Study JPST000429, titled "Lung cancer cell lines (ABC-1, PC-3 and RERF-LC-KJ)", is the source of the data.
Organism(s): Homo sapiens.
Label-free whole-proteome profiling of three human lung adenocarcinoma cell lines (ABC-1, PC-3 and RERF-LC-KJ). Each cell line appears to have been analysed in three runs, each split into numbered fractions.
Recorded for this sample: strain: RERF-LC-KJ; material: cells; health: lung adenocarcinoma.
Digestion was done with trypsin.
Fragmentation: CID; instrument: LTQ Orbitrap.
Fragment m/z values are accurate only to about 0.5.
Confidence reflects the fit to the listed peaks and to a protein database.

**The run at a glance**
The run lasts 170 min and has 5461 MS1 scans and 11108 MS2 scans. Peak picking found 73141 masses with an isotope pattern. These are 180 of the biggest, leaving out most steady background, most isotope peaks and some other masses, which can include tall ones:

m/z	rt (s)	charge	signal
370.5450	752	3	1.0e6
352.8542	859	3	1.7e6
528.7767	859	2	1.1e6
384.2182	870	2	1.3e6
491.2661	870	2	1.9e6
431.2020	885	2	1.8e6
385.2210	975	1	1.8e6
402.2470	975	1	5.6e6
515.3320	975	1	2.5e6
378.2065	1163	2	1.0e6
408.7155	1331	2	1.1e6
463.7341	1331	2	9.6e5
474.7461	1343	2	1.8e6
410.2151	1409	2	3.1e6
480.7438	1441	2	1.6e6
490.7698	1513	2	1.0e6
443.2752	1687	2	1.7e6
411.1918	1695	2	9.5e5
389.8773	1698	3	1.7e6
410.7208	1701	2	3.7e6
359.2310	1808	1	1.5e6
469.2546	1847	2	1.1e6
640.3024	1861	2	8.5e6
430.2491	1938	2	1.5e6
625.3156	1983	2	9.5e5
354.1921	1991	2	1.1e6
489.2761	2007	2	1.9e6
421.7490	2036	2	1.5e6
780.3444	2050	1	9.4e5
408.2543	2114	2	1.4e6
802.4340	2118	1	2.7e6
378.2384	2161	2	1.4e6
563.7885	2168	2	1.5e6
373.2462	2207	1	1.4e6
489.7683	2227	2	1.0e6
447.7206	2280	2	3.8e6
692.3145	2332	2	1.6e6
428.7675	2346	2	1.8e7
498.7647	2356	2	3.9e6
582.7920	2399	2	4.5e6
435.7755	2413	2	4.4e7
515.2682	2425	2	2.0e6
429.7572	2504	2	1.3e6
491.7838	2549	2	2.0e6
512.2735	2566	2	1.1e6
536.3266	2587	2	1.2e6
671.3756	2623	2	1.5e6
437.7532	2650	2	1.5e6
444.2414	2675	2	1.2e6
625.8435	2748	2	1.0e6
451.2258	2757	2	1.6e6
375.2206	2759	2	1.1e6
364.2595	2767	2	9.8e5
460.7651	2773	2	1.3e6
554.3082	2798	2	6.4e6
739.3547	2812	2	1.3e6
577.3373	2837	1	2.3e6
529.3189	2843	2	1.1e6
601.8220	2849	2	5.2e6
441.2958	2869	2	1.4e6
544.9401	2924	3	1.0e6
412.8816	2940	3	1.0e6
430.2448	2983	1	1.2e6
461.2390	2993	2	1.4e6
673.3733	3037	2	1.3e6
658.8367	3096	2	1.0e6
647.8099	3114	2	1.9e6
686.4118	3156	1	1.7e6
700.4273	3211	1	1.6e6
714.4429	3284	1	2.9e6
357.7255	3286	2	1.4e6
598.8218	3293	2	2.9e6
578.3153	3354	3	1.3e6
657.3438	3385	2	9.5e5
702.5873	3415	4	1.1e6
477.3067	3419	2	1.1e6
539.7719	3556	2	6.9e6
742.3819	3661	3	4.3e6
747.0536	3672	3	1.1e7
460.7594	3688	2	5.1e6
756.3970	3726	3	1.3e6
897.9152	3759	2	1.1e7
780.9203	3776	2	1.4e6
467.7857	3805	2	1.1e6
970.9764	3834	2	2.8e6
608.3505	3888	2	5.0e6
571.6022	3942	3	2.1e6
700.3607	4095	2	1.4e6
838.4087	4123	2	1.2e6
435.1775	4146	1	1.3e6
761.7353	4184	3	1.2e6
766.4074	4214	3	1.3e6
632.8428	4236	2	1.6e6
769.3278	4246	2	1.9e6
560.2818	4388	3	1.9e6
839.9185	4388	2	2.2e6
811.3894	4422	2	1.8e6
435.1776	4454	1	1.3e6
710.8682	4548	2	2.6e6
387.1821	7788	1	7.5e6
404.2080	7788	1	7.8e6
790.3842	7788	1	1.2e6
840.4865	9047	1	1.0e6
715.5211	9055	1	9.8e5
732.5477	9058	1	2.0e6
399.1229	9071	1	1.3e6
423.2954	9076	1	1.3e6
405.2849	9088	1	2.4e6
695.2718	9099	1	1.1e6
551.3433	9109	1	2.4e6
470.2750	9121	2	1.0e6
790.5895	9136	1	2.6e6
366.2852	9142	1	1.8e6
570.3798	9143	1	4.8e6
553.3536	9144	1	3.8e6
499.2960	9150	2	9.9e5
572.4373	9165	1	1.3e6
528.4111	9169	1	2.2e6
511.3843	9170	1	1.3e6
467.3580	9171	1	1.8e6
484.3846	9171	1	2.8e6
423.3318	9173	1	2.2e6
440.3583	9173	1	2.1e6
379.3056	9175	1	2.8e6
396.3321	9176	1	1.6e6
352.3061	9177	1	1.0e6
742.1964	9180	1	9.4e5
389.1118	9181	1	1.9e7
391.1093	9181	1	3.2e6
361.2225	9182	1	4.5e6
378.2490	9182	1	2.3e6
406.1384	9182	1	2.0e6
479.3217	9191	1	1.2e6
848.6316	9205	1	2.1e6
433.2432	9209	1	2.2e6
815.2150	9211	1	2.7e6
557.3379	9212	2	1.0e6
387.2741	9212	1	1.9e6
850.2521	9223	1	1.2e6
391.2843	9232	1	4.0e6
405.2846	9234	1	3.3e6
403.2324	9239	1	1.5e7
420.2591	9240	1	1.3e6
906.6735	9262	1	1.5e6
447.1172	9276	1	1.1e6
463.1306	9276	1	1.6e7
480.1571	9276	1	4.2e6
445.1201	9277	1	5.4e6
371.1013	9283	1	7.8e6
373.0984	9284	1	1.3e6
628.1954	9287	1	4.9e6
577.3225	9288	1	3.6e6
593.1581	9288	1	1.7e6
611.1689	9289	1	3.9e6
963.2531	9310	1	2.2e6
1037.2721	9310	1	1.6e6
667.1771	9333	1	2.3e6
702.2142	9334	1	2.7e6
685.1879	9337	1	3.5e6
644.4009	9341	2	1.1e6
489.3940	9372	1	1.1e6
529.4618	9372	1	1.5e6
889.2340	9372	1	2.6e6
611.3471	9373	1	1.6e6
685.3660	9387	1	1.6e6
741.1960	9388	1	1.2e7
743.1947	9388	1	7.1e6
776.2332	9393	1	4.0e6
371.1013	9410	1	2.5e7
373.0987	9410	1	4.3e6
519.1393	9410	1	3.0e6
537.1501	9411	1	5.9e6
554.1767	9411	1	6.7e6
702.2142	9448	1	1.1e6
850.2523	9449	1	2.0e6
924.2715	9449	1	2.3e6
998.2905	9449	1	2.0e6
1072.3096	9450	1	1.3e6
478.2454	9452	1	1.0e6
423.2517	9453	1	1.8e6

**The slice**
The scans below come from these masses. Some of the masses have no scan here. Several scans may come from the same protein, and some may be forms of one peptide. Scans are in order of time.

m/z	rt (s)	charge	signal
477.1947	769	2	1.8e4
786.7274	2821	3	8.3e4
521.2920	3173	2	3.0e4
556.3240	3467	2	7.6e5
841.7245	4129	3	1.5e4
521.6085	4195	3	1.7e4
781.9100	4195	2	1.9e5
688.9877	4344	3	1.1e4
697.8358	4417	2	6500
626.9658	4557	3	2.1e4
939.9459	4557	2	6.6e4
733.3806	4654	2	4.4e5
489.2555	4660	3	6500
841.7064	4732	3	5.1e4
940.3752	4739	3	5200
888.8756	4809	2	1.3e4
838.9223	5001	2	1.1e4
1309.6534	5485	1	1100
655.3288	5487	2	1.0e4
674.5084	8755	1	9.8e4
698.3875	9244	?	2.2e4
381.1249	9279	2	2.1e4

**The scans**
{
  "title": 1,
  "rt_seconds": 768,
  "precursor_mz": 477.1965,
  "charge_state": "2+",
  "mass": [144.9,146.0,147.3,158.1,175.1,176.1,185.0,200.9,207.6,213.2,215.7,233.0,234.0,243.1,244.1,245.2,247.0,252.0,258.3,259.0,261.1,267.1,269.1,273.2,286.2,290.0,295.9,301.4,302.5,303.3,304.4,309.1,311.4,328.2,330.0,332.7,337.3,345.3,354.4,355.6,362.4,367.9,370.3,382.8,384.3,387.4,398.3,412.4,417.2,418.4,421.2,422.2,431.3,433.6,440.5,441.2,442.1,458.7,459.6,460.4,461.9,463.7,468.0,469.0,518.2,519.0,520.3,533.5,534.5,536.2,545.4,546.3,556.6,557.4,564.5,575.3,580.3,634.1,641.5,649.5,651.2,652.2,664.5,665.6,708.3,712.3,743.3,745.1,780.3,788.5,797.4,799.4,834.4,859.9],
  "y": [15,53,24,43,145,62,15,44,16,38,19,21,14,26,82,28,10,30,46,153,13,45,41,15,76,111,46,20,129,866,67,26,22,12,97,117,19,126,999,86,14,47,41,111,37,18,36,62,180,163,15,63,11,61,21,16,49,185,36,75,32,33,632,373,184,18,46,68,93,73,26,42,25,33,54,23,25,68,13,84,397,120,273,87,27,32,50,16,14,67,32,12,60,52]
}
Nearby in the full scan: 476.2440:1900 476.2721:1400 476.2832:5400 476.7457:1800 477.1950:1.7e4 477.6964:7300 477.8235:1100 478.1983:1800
Putative IDs: {"C[+71.0371]DMDDKR": "highly likely"}
Peak labels: 175.1 = y1, 303.3 = y2, 664.5 = y5, 332.7 = y5++, 290.0 = b2, 536.2 = b4, 651.2 = b5, 518.2 = b4-H2O, 468.0 = parent-H2O++, 519.0 = b4-H2O M+1, 652.2 = b5 M+1, 665.6 = y5 M+1

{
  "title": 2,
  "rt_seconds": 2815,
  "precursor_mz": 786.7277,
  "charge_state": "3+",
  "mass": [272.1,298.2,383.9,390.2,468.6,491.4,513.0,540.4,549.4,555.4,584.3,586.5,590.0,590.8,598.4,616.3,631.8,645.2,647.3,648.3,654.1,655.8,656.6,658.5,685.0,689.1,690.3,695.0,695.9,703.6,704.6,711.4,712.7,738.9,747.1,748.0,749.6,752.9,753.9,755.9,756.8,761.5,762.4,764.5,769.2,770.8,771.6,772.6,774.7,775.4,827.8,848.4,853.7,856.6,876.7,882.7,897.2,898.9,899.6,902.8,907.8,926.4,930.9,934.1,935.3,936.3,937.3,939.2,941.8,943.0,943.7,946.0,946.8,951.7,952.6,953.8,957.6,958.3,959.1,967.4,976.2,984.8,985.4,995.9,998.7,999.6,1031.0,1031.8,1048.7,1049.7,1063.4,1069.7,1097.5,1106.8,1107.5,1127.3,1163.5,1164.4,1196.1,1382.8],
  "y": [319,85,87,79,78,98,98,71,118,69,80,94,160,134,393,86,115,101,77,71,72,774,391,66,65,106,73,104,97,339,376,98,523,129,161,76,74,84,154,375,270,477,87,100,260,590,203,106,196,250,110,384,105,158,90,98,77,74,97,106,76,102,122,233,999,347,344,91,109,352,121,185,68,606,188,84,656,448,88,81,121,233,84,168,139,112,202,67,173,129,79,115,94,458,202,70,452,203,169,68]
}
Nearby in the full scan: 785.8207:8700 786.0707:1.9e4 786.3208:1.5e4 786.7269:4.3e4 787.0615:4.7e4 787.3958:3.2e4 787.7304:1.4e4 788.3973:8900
Putative IDs: {"TPVKEPNSENVDISSGGGVTGWK": "almost certain"}
Peak labels: 390.2 = y3, 491.4 = y4, 647.3 = y6, 704.6 = y7, 761.5 = y8, 848.4 = y9, 935.3 = y10, 1048.7 = y11, 1163.5 = y12, 631.8 = y13++, 689.1 = y14++, 753.9 = y15++, 902.8 = y18++, 967.4 = y19++, 1031.0 = y20++, 298.2 = b3, 555.4 = b5, 383.9 = b7++, 598.4 = b11++, 655.8 = b12++, 712.7 = b13++, 755.9 = b14++, 827.8 = b16++, 856.6 = b17++, 985.4 = b20++, 1106.8 = b22++, 1097.5 = b22-H2O++, 762.4 = y8 M+1, 936.3 = y10 M+1, 1049.7 = y11 M+1, 1164.4 = y12 M+1

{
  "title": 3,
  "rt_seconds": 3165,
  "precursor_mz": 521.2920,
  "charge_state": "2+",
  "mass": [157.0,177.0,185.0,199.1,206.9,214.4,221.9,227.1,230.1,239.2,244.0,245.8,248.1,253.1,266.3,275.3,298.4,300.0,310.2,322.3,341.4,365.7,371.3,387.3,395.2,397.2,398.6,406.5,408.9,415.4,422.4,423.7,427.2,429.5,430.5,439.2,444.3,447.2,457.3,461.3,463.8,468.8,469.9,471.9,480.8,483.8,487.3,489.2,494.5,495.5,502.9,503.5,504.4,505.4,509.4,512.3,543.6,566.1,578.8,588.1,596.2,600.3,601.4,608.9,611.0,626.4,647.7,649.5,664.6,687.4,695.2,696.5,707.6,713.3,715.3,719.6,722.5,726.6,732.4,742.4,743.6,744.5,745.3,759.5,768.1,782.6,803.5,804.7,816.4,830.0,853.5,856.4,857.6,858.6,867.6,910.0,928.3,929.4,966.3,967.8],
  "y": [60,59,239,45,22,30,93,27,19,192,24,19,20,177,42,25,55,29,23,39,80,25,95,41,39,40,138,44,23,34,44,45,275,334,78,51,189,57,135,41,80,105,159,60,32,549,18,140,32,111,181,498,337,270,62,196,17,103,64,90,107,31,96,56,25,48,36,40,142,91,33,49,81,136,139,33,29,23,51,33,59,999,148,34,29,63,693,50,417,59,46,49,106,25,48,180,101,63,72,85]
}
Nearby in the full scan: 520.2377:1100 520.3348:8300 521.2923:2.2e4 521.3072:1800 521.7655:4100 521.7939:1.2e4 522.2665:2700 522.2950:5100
Putative IDs: {"AIIPSHLAYG": "highly likely"}
Peak labels: 239.2 = y2, 310.2 = y3, 744.5 = y7, 857.6 = y8, 429.5 = y8++, 185.0 = b2, 298.4 = b3, 732.4 = b7, 803.5 = b8, 483.8 = b9++, 601.4 = b6-H2O, 512.3 = parent-H2O++, 745.3 = y7 M+1, 804.7 = b8 M+1, 858.6 = y8 M+1

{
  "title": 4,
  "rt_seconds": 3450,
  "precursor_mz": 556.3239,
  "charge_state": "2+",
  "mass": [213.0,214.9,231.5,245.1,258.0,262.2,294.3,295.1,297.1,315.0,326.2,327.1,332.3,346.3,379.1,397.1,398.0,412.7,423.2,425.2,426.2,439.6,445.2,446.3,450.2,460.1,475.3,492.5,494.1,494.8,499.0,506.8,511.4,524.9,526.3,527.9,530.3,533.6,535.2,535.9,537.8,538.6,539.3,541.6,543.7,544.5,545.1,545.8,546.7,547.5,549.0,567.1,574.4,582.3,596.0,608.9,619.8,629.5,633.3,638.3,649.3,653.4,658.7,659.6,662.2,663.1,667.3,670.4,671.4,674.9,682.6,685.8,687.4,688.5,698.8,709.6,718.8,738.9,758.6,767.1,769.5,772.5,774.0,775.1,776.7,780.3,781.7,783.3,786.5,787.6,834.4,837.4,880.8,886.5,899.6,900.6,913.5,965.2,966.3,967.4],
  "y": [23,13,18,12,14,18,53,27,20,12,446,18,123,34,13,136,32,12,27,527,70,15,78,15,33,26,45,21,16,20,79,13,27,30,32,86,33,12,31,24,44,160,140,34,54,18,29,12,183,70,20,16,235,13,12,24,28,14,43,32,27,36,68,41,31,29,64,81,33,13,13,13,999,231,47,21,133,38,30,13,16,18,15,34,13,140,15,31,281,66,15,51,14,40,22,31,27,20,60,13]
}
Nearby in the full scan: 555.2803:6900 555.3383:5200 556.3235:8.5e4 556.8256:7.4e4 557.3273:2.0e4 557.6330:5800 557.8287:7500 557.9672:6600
Putative IDs: {"DPLVIELGQK": "almost certain"}
Peak labels: 332.3 = y3, 445.2 = y4, 574.4 = y5, 687.4 = y6, 786.5 = y7, 899.6 = y8, 213.0 = b2, 326.2 = b3, 425.2 = b4, 667.3 = b6, 780.3 = b7, 837.4 = b8, 670.4 = y6-NH3, 649.3 = b6-H2O, 397.1 = a4, 426.2 = b4 M+1, 446.3 = y4 M+1, 671.4 = y6-NH3 M+1, 688.5 = y6 M+1, 787.6 = y7 M+1

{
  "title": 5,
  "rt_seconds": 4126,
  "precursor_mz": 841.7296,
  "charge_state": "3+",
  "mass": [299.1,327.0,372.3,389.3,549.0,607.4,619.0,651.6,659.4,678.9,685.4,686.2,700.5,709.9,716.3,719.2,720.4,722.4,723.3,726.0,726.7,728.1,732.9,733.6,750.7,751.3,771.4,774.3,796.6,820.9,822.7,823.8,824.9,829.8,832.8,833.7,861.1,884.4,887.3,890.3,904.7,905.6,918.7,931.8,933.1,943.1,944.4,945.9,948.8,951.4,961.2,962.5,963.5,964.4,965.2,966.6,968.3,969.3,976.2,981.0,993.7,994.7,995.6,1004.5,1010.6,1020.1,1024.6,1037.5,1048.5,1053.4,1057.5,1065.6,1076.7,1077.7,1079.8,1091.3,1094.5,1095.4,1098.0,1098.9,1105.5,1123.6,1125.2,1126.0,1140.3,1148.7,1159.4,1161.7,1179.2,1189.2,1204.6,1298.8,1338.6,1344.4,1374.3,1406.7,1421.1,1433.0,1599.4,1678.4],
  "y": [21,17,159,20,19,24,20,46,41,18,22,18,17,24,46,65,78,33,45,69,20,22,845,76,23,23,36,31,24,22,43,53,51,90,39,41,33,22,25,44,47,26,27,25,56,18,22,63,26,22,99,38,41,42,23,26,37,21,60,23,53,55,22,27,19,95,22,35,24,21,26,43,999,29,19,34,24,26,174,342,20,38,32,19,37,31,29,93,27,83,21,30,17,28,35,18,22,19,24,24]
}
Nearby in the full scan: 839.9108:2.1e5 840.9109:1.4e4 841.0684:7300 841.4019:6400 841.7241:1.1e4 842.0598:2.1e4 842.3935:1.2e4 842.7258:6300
Putative IDs: {"DTNKYEGWPEVVEMEGC[+71.0371]IPQK": "highly likely"}
Peak labels: 372.3 = y3, 659.4 = y5, 716.3 = y6, 1105.5 = y9, 751.3 = b6, 709.9 = b12++, 774.3 = b13++, 933.1 = b16++, 1020.1 = b17++, 1076.7 = b18++, 1125.2 = b19++, 1189.2 = b20++

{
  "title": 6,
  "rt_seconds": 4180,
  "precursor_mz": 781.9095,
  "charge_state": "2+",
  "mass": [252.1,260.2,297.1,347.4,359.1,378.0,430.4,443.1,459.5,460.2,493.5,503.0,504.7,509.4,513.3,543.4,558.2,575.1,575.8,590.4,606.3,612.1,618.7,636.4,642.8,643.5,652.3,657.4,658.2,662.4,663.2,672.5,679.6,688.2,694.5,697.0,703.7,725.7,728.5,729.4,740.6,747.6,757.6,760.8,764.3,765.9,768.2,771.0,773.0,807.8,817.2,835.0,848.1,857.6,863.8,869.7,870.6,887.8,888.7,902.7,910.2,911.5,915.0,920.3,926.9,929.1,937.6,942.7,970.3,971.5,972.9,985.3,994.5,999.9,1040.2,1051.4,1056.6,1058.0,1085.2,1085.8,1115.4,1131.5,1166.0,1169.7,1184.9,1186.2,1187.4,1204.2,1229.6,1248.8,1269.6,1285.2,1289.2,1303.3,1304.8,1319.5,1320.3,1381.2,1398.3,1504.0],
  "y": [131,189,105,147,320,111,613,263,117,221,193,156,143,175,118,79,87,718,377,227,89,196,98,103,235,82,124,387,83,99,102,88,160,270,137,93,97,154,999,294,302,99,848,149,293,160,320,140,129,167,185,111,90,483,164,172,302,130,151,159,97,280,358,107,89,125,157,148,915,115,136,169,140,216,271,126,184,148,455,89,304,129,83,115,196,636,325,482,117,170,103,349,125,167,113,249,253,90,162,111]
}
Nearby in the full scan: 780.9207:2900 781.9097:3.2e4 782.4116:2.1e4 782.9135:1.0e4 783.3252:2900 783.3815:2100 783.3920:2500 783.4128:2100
Putative IDs: {"ENAYDLEANLAVLK": "almost certain"}
Peak labels: 260.2 = y2, 359.1 = y3, 430.4 = y4, 657.4 = y6, 728.5 = y7, 857.6 = y8, 970.3 = y9, 1085.2 = y10, 1248.8 = y11, 1319.5 = y12, 1204.2 = b11, 297.1 = b3-H2O, 460.2 = b4-H2O, 575.1 = b5-H2O, 688.2 = b6-H2O, 817.2 = b7-H2O, 1115.4 = b10-H2O, 773.0 = parent-H2O++, 658.2 = y6 M+1, 729.4 = y7 M+1, 971.5 = y9 M+1, 1320.3 = y12 M+1

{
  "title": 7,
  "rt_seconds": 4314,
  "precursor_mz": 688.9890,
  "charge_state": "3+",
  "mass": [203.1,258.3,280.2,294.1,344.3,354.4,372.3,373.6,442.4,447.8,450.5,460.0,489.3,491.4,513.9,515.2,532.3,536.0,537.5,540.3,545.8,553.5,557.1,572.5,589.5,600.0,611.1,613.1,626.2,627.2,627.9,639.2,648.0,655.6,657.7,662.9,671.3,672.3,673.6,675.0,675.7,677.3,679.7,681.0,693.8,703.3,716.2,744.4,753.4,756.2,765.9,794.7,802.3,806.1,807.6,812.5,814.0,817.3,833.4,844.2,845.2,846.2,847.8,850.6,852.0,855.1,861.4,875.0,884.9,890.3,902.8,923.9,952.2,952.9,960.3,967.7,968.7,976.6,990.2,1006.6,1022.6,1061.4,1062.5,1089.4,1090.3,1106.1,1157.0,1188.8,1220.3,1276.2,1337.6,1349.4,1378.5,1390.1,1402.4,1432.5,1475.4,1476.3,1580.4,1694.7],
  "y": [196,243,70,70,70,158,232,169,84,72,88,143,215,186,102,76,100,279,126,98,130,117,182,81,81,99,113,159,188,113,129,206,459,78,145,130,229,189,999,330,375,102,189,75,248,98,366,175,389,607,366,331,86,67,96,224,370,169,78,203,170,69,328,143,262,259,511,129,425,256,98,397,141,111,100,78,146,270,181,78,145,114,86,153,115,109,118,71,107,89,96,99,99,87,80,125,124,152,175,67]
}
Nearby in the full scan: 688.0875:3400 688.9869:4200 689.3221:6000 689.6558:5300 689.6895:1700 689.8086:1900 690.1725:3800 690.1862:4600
Compared with scan 5, this peptide measures about 458.22 Da lighter. Shared peaks include that scan's y3 and y6. Moved by the same mass, divided by the ion's charge: scan 5's b18++ to 847.8 (b14++ here).
Putative IDs: {"YEGWPEVVEMEGC[+71.0371]IPQK": "highly likely"}
Peak labels: 372.3 = y3, 716.2 = y6, 976.6 = y8, 553.5 = y9++, 861.4 = b7, 960.3 = b8, 1089.4 = b9, 1220.3 = b10, 611.1 = b10++, 675.7 = b11++, 1580.4 = b13, 847.8 = b14++, 833.4 = a7, 1090.3 = b9 M+1

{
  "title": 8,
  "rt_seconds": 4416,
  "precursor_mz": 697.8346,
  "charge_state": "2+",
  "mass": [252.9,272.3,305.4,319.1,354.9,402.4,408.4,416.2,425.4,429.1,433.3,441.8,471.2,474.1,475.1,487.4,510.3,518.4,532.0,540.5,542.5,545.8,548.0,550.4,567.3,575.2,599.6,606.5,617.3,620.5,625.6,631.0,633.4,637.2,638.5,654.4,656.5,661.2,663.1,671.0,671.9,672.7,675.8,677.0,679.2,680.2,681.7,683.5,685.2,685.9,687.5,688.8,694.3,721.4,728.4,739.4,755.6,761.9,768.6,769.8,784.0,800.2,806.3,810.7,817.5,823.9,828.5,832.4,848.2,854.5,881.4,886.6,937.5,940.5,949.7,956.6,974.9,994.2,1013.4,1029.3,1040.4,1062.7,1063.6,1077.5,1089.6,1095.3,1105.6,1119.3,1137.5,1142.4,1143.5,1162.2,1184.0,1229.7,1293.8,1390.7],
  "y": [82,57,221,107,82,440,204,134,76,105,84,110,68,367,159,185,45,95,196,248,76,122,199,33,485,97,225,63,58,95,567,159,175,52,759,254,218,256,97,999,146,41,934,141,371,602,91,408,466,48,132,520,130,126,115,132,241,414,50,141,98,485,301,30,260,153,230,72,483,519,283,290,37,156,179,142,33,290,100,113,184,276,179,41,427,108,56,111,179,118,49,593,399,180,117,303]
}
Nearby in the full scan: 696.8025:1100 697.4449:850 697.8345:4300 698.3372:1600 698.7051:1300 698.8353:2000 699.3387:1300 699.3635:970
Putative IDs: {"LQIWDTAGQESF": "highly likely"}
Peak labels: 510.3 = y4, 567.3 = y5, 638.5 = y6, 739.4 = y7, 854.5 = y8, 1040.4 = y9, 656.5 = b5, 828.5 = b7, 1229.7 = b11, 550.4 = y5-NH3, 620.5 = y6-H2O, 721.4 = y7-H2O, 688.8 = parent-H2O++

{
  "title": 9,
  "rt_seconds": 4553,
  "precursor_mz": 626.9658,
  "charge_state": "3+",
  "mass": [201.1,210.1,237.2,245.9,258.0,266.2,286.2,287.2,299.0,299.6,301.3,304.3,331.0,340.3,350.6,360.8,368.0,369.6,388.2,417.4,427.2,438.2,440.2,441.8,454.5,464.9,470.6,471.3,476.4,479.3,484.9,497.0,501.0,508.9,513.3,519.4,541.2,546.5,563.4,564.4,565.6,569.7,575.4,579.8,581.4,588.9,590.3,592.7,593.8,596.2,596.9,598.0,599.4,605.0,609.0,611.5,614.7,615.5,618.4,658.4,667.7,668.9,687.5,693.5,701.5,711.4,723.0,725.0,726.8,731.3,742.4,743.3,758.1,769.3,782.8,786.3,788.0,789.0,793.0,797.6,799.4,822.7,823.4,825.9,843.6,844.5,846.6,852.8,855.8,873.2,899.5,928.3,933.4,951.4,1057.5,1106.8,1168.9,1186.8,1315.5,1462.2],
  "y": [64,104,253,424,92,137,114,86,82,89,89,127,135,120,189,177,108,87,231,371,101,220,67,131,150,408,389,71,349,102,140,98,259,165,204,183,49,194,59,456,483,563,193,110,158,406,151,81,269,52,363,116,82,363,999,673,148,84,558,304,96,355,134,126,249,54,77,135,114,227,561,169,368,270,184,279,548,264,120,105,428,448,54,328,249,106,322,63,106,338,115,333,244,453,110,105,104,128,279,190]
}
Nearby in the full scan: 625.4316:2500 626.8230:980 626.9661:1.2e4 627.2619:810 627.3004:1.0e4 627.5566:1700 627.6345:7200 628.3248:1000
Putative IDs: {"QIEEELWEEEFIER": "almost certain"}
Peak labels: 304.3 = y2, 417.4 = y3, 564.4 = y4, 693.5 = y5, 822.7 = y6, 951.4 = y7, 476.4 = y7++, 569.7 = y8++, 742.4 = b6, 464.9 = b7++, 1057.5 = b8, 593.8 = b9++, 1315.5 = b10, 658.4 = b10++, 852.8 = b13++, 286.2 = y2-H2O, 723.0 = b11-H2O++, 743.3 = b6 M+1

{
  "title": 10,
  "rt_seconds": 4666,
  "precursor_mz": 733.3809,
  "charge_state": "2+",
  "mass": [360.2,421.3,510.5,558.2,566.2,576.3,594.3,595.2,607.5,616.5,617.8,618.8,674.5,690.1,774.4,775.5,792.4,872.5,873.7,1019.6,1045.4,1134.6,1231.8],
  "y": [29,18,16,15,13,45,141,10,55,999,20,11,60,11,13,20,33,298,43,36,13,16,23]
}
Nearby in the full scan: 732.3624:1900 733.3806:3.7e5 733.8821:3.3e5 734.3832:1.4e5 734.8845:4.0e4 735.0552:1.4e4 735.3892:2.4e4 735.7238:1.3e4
Putative IDs: {"SFPDFPTPGVVFR": "almost certain"}
Peak labels: 421.3 = y3, 674.5 = y6, 872.5 = y8, 1019.6 = y9, 1231.8 = y11, 616.5 = y11++, 594.3 = b5, 792.4 = b7, 607.5 = y11-H2O++, 576.3 = b5-H2O, 774.4 = b7-H2O, 595.2 = b5 M+1, 873.7 = y8 M+1

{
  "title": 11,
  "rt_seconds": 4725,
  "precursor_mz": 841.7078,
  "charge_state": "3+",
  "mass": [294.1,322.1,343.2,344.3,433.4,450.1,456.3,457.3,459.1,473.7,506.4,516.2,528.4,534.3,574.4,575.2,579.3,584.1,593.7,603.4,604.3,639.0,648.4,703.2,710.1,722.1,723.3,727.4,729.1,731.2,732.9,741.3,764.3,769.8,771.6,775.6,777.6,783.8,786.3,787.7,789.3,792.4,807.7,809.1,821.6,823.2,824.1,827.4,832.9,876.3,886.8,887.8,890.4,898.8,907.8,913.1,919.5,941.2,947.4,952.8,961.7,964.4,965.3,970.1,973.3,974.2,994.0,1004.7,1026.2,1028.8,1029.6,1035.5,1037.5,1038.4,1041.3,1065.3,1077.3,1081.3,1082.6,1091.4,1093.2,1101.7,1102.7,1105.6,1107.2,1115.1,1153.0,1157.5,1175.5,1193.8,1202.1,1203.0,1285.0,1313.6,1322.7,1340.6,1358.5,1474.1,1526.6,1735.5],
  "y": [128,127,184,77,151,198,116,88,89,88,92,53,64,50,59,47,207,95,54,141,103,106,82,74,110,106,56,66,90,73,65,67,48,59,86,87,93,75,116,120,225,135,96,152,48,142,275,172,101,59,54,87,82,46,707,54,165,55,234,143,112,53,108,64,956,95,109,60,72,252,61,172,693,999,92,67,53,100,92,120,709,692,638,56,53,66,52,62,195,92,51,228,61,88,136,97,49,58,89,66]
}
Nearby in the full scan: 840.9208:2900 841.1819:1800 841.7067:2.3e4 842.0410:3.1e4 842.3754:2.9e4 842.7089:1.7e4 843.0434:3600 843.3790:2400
Putative IDs: {"C[+71.0371]FQEMLEEEEEHEWFIPAR": "highly likely"}
Peak labels: 343.2 = y3, 456.3 = y4, 603.4 = y5, 789.3 = y6, 528.4 = y8++, 1313.6 = y10, 722.1 = y11++, 786.3 = y12++, 907.8 = y14++, 973.3 = y15++, 1037.5 = y16++, 1101.7 = y17++, 783.8 = y18+++, 322.1 = b2, 450.1 = b3, 579.3 = b4, 710.1 = b5, 823.2 = b6, 1081.3 = b8, 1091.4 = b16++, 648.4 = y10-H2O++, 294.1 = a2

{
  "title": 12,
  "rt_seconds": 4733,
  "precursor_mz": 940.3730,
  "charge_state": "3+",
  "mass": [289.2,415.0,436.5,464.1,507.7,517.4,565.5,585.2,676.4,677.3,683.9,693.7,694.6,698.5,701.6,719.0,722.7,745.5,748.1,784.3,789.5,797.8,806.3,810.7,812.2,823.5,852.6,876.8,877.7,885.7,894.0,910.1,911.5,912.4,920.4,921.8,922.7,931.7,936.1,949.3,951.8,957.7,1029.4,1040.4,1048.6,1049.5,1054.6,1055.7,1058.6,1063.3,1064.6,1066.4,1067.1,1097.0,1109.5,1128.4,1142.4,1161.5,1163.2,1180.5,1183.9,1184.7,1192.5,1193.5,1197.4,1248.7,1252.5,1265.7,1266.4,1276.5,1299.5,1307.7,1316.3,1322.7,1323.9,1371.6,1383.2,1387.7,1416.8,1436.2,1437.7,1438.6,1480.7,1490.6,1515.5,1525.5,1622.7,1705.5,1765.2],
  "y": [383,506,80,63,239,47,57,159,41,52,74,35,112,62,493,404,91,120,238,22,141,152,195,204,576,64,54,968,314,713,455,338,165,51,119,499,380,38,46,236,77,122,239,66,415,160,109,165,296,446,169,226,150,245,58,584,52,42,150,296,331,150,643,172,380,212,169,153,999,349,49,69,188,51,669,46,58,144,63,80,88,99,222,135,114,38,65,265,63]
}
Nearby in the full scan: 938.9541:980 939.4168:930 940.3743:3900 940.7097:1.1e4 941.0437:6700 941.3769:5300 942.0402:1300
Putative IDs: {"SHEDDNPFAEYMWMENEEEFNR": "almost certain"}
Peak labels: 289.2 = y2, 436.5 = y3, 565.5 = y4, 694.6 = y5, 823.5 = y6, 1066.4 = y8, 1197.4 = y9, 911.5 = y21+++, 698.5 = b6, 507.7 = b9++, 1142.4 = b10, 719.0 = b12++, 1622.7 = b13, 812.2 = b13++, 1063.3 = b17++, 1128.4 = b18++, 1192.5 = b19++, 1266.4 = b20++, 676.4 = y5-H2O, 677.3 = y5-NH3, 806.3 = y6-NH3, 920.4 = y7-NH3, 1180.5 = y9-NH3, 1109.5 = y17-H2O++, 1054.6 = b17-H2O++

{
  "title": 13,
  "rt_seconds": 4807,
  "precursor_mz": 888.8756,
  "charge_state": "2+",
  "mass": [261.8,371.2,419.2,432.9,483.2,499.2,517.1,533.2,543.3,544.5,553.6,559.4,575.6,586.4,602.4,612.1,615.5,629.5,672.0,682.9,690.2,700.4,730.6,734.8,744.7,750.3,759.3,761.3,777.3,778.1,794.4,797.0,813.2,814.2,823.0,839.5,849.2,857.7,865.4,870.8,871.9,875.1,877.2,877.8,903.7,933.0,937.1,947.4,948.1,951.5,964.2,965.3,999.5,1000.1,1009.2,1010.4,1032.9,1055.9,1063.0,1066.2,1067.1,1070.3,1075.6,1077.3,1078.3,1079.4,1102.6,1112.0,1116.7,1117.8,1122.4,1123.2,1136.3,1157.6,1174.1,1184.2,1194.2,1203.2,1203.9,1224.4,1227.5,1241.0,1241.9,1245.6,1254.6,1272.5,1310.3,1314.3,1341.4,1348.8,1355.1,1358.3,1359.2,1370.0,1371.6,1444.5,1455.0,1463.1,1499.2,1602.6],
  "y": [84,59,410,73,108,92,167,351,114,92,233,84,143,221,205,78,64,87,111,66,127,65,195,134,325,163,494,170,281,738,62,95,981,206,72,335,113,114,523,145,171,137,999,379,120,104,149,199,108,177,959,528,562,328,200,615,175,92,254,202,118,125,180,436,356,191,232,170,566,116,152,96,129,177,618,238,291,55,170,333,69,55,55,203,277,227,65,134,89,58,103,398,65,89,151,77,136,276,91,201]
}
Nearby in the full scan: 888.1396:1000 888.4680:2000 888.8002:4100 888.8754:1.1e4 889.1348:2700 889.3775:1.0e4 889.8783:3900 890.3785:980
Putative IDs: {"NYQFFIGENMNPDGM": "almost certain"}
Peak labels: 419.2 = y4, 533.2 = y5, 778.1 = y7, 964.2 = y9, 1077.3 = y10, 1224.4 = y11, 1371.6 = y12, 700.4 = b5, 813.2 = b6, 999.5 = b8, 1358.3 = b11, 1227.5 = b10-NH3, 1341.4 = b11-NH3, 814.2 = b6 M+1, 965.3 = y9 M+1, 1078.3 = y10 M+1, 1359.2 = b11 M+1

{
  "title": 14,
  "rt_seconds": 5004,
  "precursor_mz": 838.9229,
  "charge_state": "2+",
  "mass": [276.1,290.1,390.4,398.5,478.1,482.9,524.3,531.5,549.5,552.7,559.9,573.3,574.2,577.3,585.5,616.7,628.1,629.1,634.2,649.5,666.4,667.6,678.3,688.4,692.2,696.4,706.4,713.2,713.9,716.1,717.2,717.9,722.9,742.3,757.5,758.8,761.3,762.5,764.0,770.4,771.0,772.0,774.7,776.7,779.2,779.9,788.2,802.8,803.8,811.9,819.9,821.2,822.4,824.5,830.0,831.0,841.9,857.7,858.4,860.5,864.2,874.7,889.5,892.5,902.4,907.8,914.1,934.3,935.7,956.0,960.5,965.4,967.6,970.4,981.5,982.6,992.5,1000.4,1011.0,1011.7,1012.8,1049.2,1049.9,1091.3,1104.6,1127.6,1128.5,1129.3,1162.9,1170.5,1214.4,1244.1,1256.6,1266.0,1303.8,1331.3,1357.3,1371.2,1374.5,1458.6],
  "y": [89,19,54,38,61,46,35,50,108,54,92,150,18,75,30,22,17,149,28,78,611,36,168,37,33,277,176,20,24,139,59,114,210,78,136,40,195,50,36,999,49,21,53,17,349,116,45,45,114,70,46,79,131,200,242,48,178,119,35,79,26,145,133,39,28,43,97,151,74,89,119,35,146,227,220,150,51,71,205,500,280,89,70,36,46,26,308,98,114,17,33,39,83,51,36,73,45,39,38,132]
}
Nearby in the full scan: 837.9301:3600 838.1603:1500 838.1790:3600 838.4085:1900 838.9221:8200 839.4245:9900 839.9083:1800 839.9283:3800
Putative IDs: {"LYQFNPAFFQTTVT": "almost certain"}
Peak labels: 549.5 = y5, 696.4 = y6, 1011.7 = y9, 666.4 = b5, 981.5 = b8, 1128.5 = b9, 1256.6 = b10, 678.3 = y6-H2O, 524.3 = a4, 830.0 = parent-H2O++, 667.6 = b5 M+1, 982.6 = b8 M+1, 1012.8 = y9 M+1, 1129.3 = b9 M+1

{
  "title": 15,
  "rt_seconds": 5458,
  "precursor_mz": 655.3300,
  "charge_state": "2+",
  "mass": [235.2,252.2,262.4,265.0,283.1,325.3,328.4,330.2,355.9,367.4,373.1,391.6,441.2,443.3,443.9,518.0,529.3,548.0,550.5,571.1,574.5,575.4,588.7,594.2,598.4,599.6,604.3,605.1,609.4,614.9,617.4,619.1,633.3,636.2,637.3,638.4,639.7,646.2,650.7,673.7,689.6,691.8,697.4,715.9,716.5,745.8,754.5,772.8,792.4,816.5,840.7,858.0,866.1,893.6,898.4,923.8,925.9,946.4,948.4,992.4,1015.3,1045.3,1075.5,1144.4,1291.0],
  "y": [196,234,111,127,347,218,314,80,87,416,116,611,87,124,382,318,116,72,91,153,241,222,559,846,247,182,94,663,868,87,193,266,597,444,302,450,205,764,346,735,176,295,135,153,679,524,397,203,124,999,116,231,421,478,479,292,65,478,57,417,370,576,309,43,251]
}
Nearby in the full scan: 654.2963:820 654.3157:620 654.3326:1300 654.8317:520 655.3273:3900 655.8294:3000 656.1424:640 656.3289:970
Against scan 10, this peptide measures about 156.10 Da lighter. Recurring here: that scan's b5 and b7. Moved by the same mass: scan 10's y3 to 265.0 (y2 here), y6 to 518.0 (y5 here), y8 to 716.5 (y7 here), y11 to 1075.5 (y10 here).
Putative IDs: {"SFPDFPTPGVVF": "almost certain"}
Peak labels: 265.0 = y2, 518.0 = y5, 619.1 = y6, 716.5 = y7, 1075.5 = y10, 235.2 = b2, 594.2 = b5, 792.4 = b7, 946.4 = b9, 1045.3 = b10, 1144.4 = b11, 646.2 = parent-H2O++

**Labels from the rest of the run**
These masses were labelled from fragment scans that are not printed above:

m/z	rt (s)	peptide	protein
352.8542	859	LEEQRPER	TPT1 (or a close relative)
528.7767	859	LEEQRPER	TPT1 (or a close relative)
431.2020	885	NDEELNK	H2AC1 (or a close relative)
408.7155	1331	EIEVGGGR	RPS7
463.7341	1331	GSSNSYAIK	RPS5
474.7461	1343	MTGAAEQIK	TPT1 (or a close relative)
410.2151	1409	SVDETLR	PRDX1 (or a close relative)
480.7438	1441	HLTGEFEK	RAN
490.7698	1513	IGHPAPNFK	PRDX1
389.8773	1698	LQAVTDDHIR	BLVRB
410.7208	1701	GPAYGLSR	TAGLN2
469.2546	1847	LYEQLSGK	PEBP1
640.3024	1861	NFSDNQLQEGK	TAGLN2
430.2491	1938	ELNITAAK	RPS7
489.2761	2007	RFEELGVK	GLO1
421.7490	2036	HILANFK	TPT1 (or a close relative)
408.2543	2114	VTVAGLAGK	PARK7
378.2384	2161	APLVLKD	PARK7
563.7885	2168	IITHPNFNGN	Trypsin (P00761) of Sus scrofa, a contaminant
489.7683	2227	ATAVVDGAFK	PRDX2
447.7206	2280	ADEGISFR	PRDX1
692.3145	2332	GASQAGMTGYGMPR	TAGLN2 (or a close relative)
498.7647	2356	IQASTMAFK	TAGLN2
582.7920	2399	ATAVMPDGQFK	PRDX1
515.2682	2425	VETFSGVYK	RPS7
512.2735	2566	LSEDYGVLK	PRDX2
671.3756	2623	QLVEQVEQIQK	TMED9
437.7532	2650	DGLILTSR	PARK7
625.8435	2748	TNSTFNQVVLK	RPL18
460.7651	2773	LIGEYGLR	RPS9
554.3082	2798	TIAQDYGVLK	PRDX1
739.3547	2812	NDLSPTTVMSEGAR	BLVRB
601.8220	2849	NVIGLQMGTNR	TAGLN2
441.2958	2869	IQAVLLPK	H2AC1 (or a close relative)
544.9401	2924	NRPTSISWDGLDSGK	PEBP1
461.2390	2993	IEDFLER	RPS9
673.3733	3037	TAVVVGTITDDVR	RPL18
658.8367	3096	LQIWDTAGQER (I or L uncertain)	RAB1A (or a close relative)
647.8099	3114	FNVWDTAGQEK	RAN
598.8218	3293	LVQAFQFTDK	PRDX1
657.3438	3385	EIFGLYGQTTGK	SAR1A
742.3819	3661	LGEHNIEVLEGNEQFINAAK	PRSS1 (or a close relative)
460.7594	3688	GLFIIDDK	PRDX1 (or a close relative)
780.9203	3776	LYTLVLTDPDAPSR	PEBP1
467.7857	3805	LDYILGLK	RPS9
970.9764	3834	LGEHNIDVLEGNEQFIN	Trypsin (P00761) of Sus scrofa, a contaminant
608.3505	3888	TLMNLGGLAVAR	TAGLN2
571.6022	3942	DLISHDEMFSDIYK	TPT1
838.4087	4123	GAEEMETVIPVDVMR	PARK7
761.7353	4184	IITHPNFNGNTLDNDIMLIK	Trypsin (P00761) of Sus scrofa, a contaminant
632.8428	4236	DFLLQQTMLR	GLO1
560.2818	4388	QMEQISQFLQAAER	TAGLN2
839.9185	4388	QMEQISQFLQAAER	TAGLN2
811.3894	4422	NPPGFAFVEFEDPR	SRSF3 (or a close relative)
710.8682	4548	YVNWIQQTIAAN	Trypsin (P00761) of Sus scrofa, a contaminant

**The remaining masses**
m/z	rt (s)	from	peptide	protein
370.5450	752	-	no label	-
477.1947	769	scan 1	C[+71.0371]DMDDKR	RAB10
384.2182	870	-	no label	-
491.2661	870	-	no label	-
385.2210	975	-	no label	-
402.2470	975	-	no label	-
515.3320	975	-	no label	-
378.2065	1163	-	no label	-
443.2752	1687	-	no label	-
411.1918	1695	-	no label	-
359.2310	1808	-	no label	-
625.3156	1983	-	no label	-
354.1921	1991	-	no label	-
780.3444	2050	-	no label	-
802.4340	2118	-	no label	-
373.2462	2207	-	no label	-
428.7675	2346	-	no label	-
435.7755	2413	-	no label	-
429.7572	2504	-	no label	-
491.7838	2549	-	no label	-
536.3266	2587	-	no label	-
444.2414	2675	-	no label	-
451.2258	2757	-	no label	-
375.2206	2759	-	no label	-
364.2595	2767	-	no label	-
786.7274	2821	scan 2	TPVKEPNSENVDISSGGGVTGWK	RAB10
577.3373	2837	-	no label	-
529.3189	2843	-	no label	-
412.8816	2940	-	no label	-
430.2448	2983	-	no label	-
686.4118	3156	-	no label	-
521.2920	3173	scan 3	AIIPSHLAYG	FKBP11
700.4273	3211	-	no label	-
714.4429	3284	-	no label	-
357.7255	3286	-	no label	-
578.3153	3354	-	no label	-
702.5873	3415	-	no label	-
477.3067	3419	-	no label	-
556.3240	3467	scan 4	DPLVIELGQK	FKBP11
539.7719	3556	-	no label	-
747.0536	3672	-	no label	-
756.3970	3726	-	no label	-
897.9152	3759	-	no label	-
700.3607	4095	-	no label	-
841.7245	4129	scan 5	DTNKYEGWPEVVEMEGC[+71.0371]IPQK	FAM3C
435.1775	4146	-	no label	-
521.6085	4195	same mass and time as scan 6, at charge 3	ENAYDLEANLAVLK	EIF3K
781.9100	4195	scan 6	ENAYDLEANLAVLK	EIF3K
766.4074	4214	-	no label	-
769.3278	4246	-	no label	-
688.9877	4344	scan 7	YEGWPEVVEMEGC[+71.0371]IPQK	FAM3C
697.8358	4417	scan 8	LQIWDTAGQESF	RAB2A (or a close relative)
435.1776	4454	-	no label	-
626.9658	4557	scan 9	QIEEELWEEEFIER	PAIP2
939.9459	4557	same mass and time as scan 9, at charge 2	QIEEELWEEEFIER	PAIP2
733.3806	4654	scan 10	SFPDFPTPGVVFR	APRT
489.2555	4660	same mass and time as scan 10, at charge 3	SFPDFPTPGVVFR	APRT
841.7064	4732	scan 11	C[+71.0371]FQEMLEEEEEHEWFIPAR	PAIP2
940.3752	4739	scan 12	SHEDDNPFAEYMWMENEEEFNR	PAIP2
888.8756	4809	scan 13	NYQFFIGENMNPDGM	TPT1
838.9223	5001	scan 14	LYQFNPAFFQTTVT	EIF3K
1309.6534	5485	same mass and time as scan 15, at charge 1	SFPDFPTPGVVF	APRT
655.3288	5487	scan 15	SFPDFPTPGVVF	APRT
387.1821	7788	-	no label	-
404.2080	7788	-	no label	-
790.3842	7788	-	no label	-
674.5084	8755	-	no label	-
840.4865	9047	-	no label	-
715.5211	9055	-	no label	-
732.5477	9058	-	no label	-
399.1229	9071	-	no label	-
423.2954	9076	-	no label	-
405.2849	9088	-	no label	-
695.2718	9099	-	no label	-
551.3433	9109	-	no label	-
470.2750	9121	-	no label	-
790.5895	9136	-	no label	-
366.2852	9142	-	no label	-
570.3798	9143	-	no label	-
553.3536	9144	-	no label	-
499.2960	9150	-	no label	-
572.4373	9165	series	likely an ethoxylated polymer, in a series with steps of C2H4O	-
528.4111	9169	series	likely an ethoxylated polymer, in a series with steps of C2H4O	-
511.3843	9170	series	likely an ethoxylated polymer, in a series with steps of C2H4O	-
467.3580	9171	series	likely an ethoxylated polymer, in a series with steps of C2H4O	-
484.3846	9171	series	likely an ethoxylated polymer, in a series with steps of C2H4O	-
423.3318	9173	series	likely an ethoxylated polymer, in a series with steps of C2H4O	-
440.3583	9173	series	likely an ethoxylated polymer, in a series with steps of C2H4O	-
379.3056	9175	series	likely an ethoxylated polymer, in a series with steps of C2H4O	-
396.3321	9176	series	likely an ethoxylated polymer, in a series with steps of C2H4O	-
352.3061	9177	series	likely an ethoxylated polymer, in a series with steps of C2H4O	-
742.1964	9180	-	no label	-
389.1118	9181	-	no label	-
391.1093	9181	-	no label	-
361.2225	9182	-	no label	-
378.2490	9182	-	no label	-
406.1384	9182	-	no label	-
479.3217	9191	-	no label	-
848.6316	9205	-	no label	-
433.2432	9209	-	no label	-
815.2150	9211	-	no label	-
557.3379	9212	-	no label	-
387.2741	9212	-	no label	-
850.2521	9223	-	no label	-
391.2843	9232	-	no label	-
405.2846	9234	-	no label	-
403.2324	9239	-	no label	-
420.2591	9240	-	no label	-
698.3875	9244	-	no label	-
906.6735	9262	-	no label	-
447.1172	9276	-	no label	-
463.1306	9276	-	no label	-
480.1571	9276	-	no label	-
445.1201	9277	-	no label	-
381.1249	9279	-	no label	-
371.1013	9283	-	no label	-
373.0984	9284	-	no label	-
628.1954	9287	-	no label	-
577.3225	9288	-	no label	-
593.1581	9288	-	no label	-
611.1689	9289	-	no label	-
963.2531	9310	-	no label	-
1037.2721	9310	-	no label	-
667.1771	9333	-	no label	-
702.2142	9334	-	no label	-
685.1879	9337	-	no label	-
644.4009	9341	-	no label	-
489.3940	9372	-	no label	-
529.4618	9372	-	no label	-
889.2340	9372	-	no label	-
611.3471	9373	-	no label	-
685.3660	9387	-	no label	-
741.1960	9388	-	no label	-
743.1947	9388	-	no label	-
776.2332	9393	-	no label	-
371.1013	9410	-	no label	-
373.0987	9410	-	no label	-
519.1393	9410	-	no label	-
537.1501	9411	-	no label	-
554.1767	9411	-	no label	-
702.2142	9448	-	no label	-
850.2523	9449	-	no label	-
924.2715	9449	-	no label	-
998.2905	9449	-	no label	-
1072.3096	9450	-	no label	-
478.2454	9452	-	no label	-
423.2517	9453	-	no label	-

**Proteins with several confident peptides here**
- Scans 1 and 2: 2 peptides of Ras-related protein Rab-10 (RAB10, P61026). These scans cover residues 124-130 and 174-196 of its 200 residues.
- Scans 3 and 4: 2 peptides of Peptidyl-prolyl cis-trans isomerase FKBP11 (FKBP11, Q9NYL4). These scans cover residues 81-90 and 111-120 of its 201 residues.
- Scans 5 and 7: 2 peptides of Protein FAM3C (FAM3C, Q92520). These scans cover residues 205-225 of its 227 residues.
- Scans 6 and 14: 2 peptides of Eukaryotic translation initiation factor 3 subunit K (EIF3K, Q9UBQ5). These scans cover residues 39-66 of its 218 residues.
- Scans 9, 11 and 12: 3 peptides of Polyadenylate-binding protein-interacting protein 2 (PAIP2, Q9BPZ3). These scans cover residues 24-78 of its 127 residues.
- Scans 10 and 15: 2 peptides of Adenine phosphoribosyltransferase (APRT, P07741). These scans cover residues 15-27 of its 180 residues.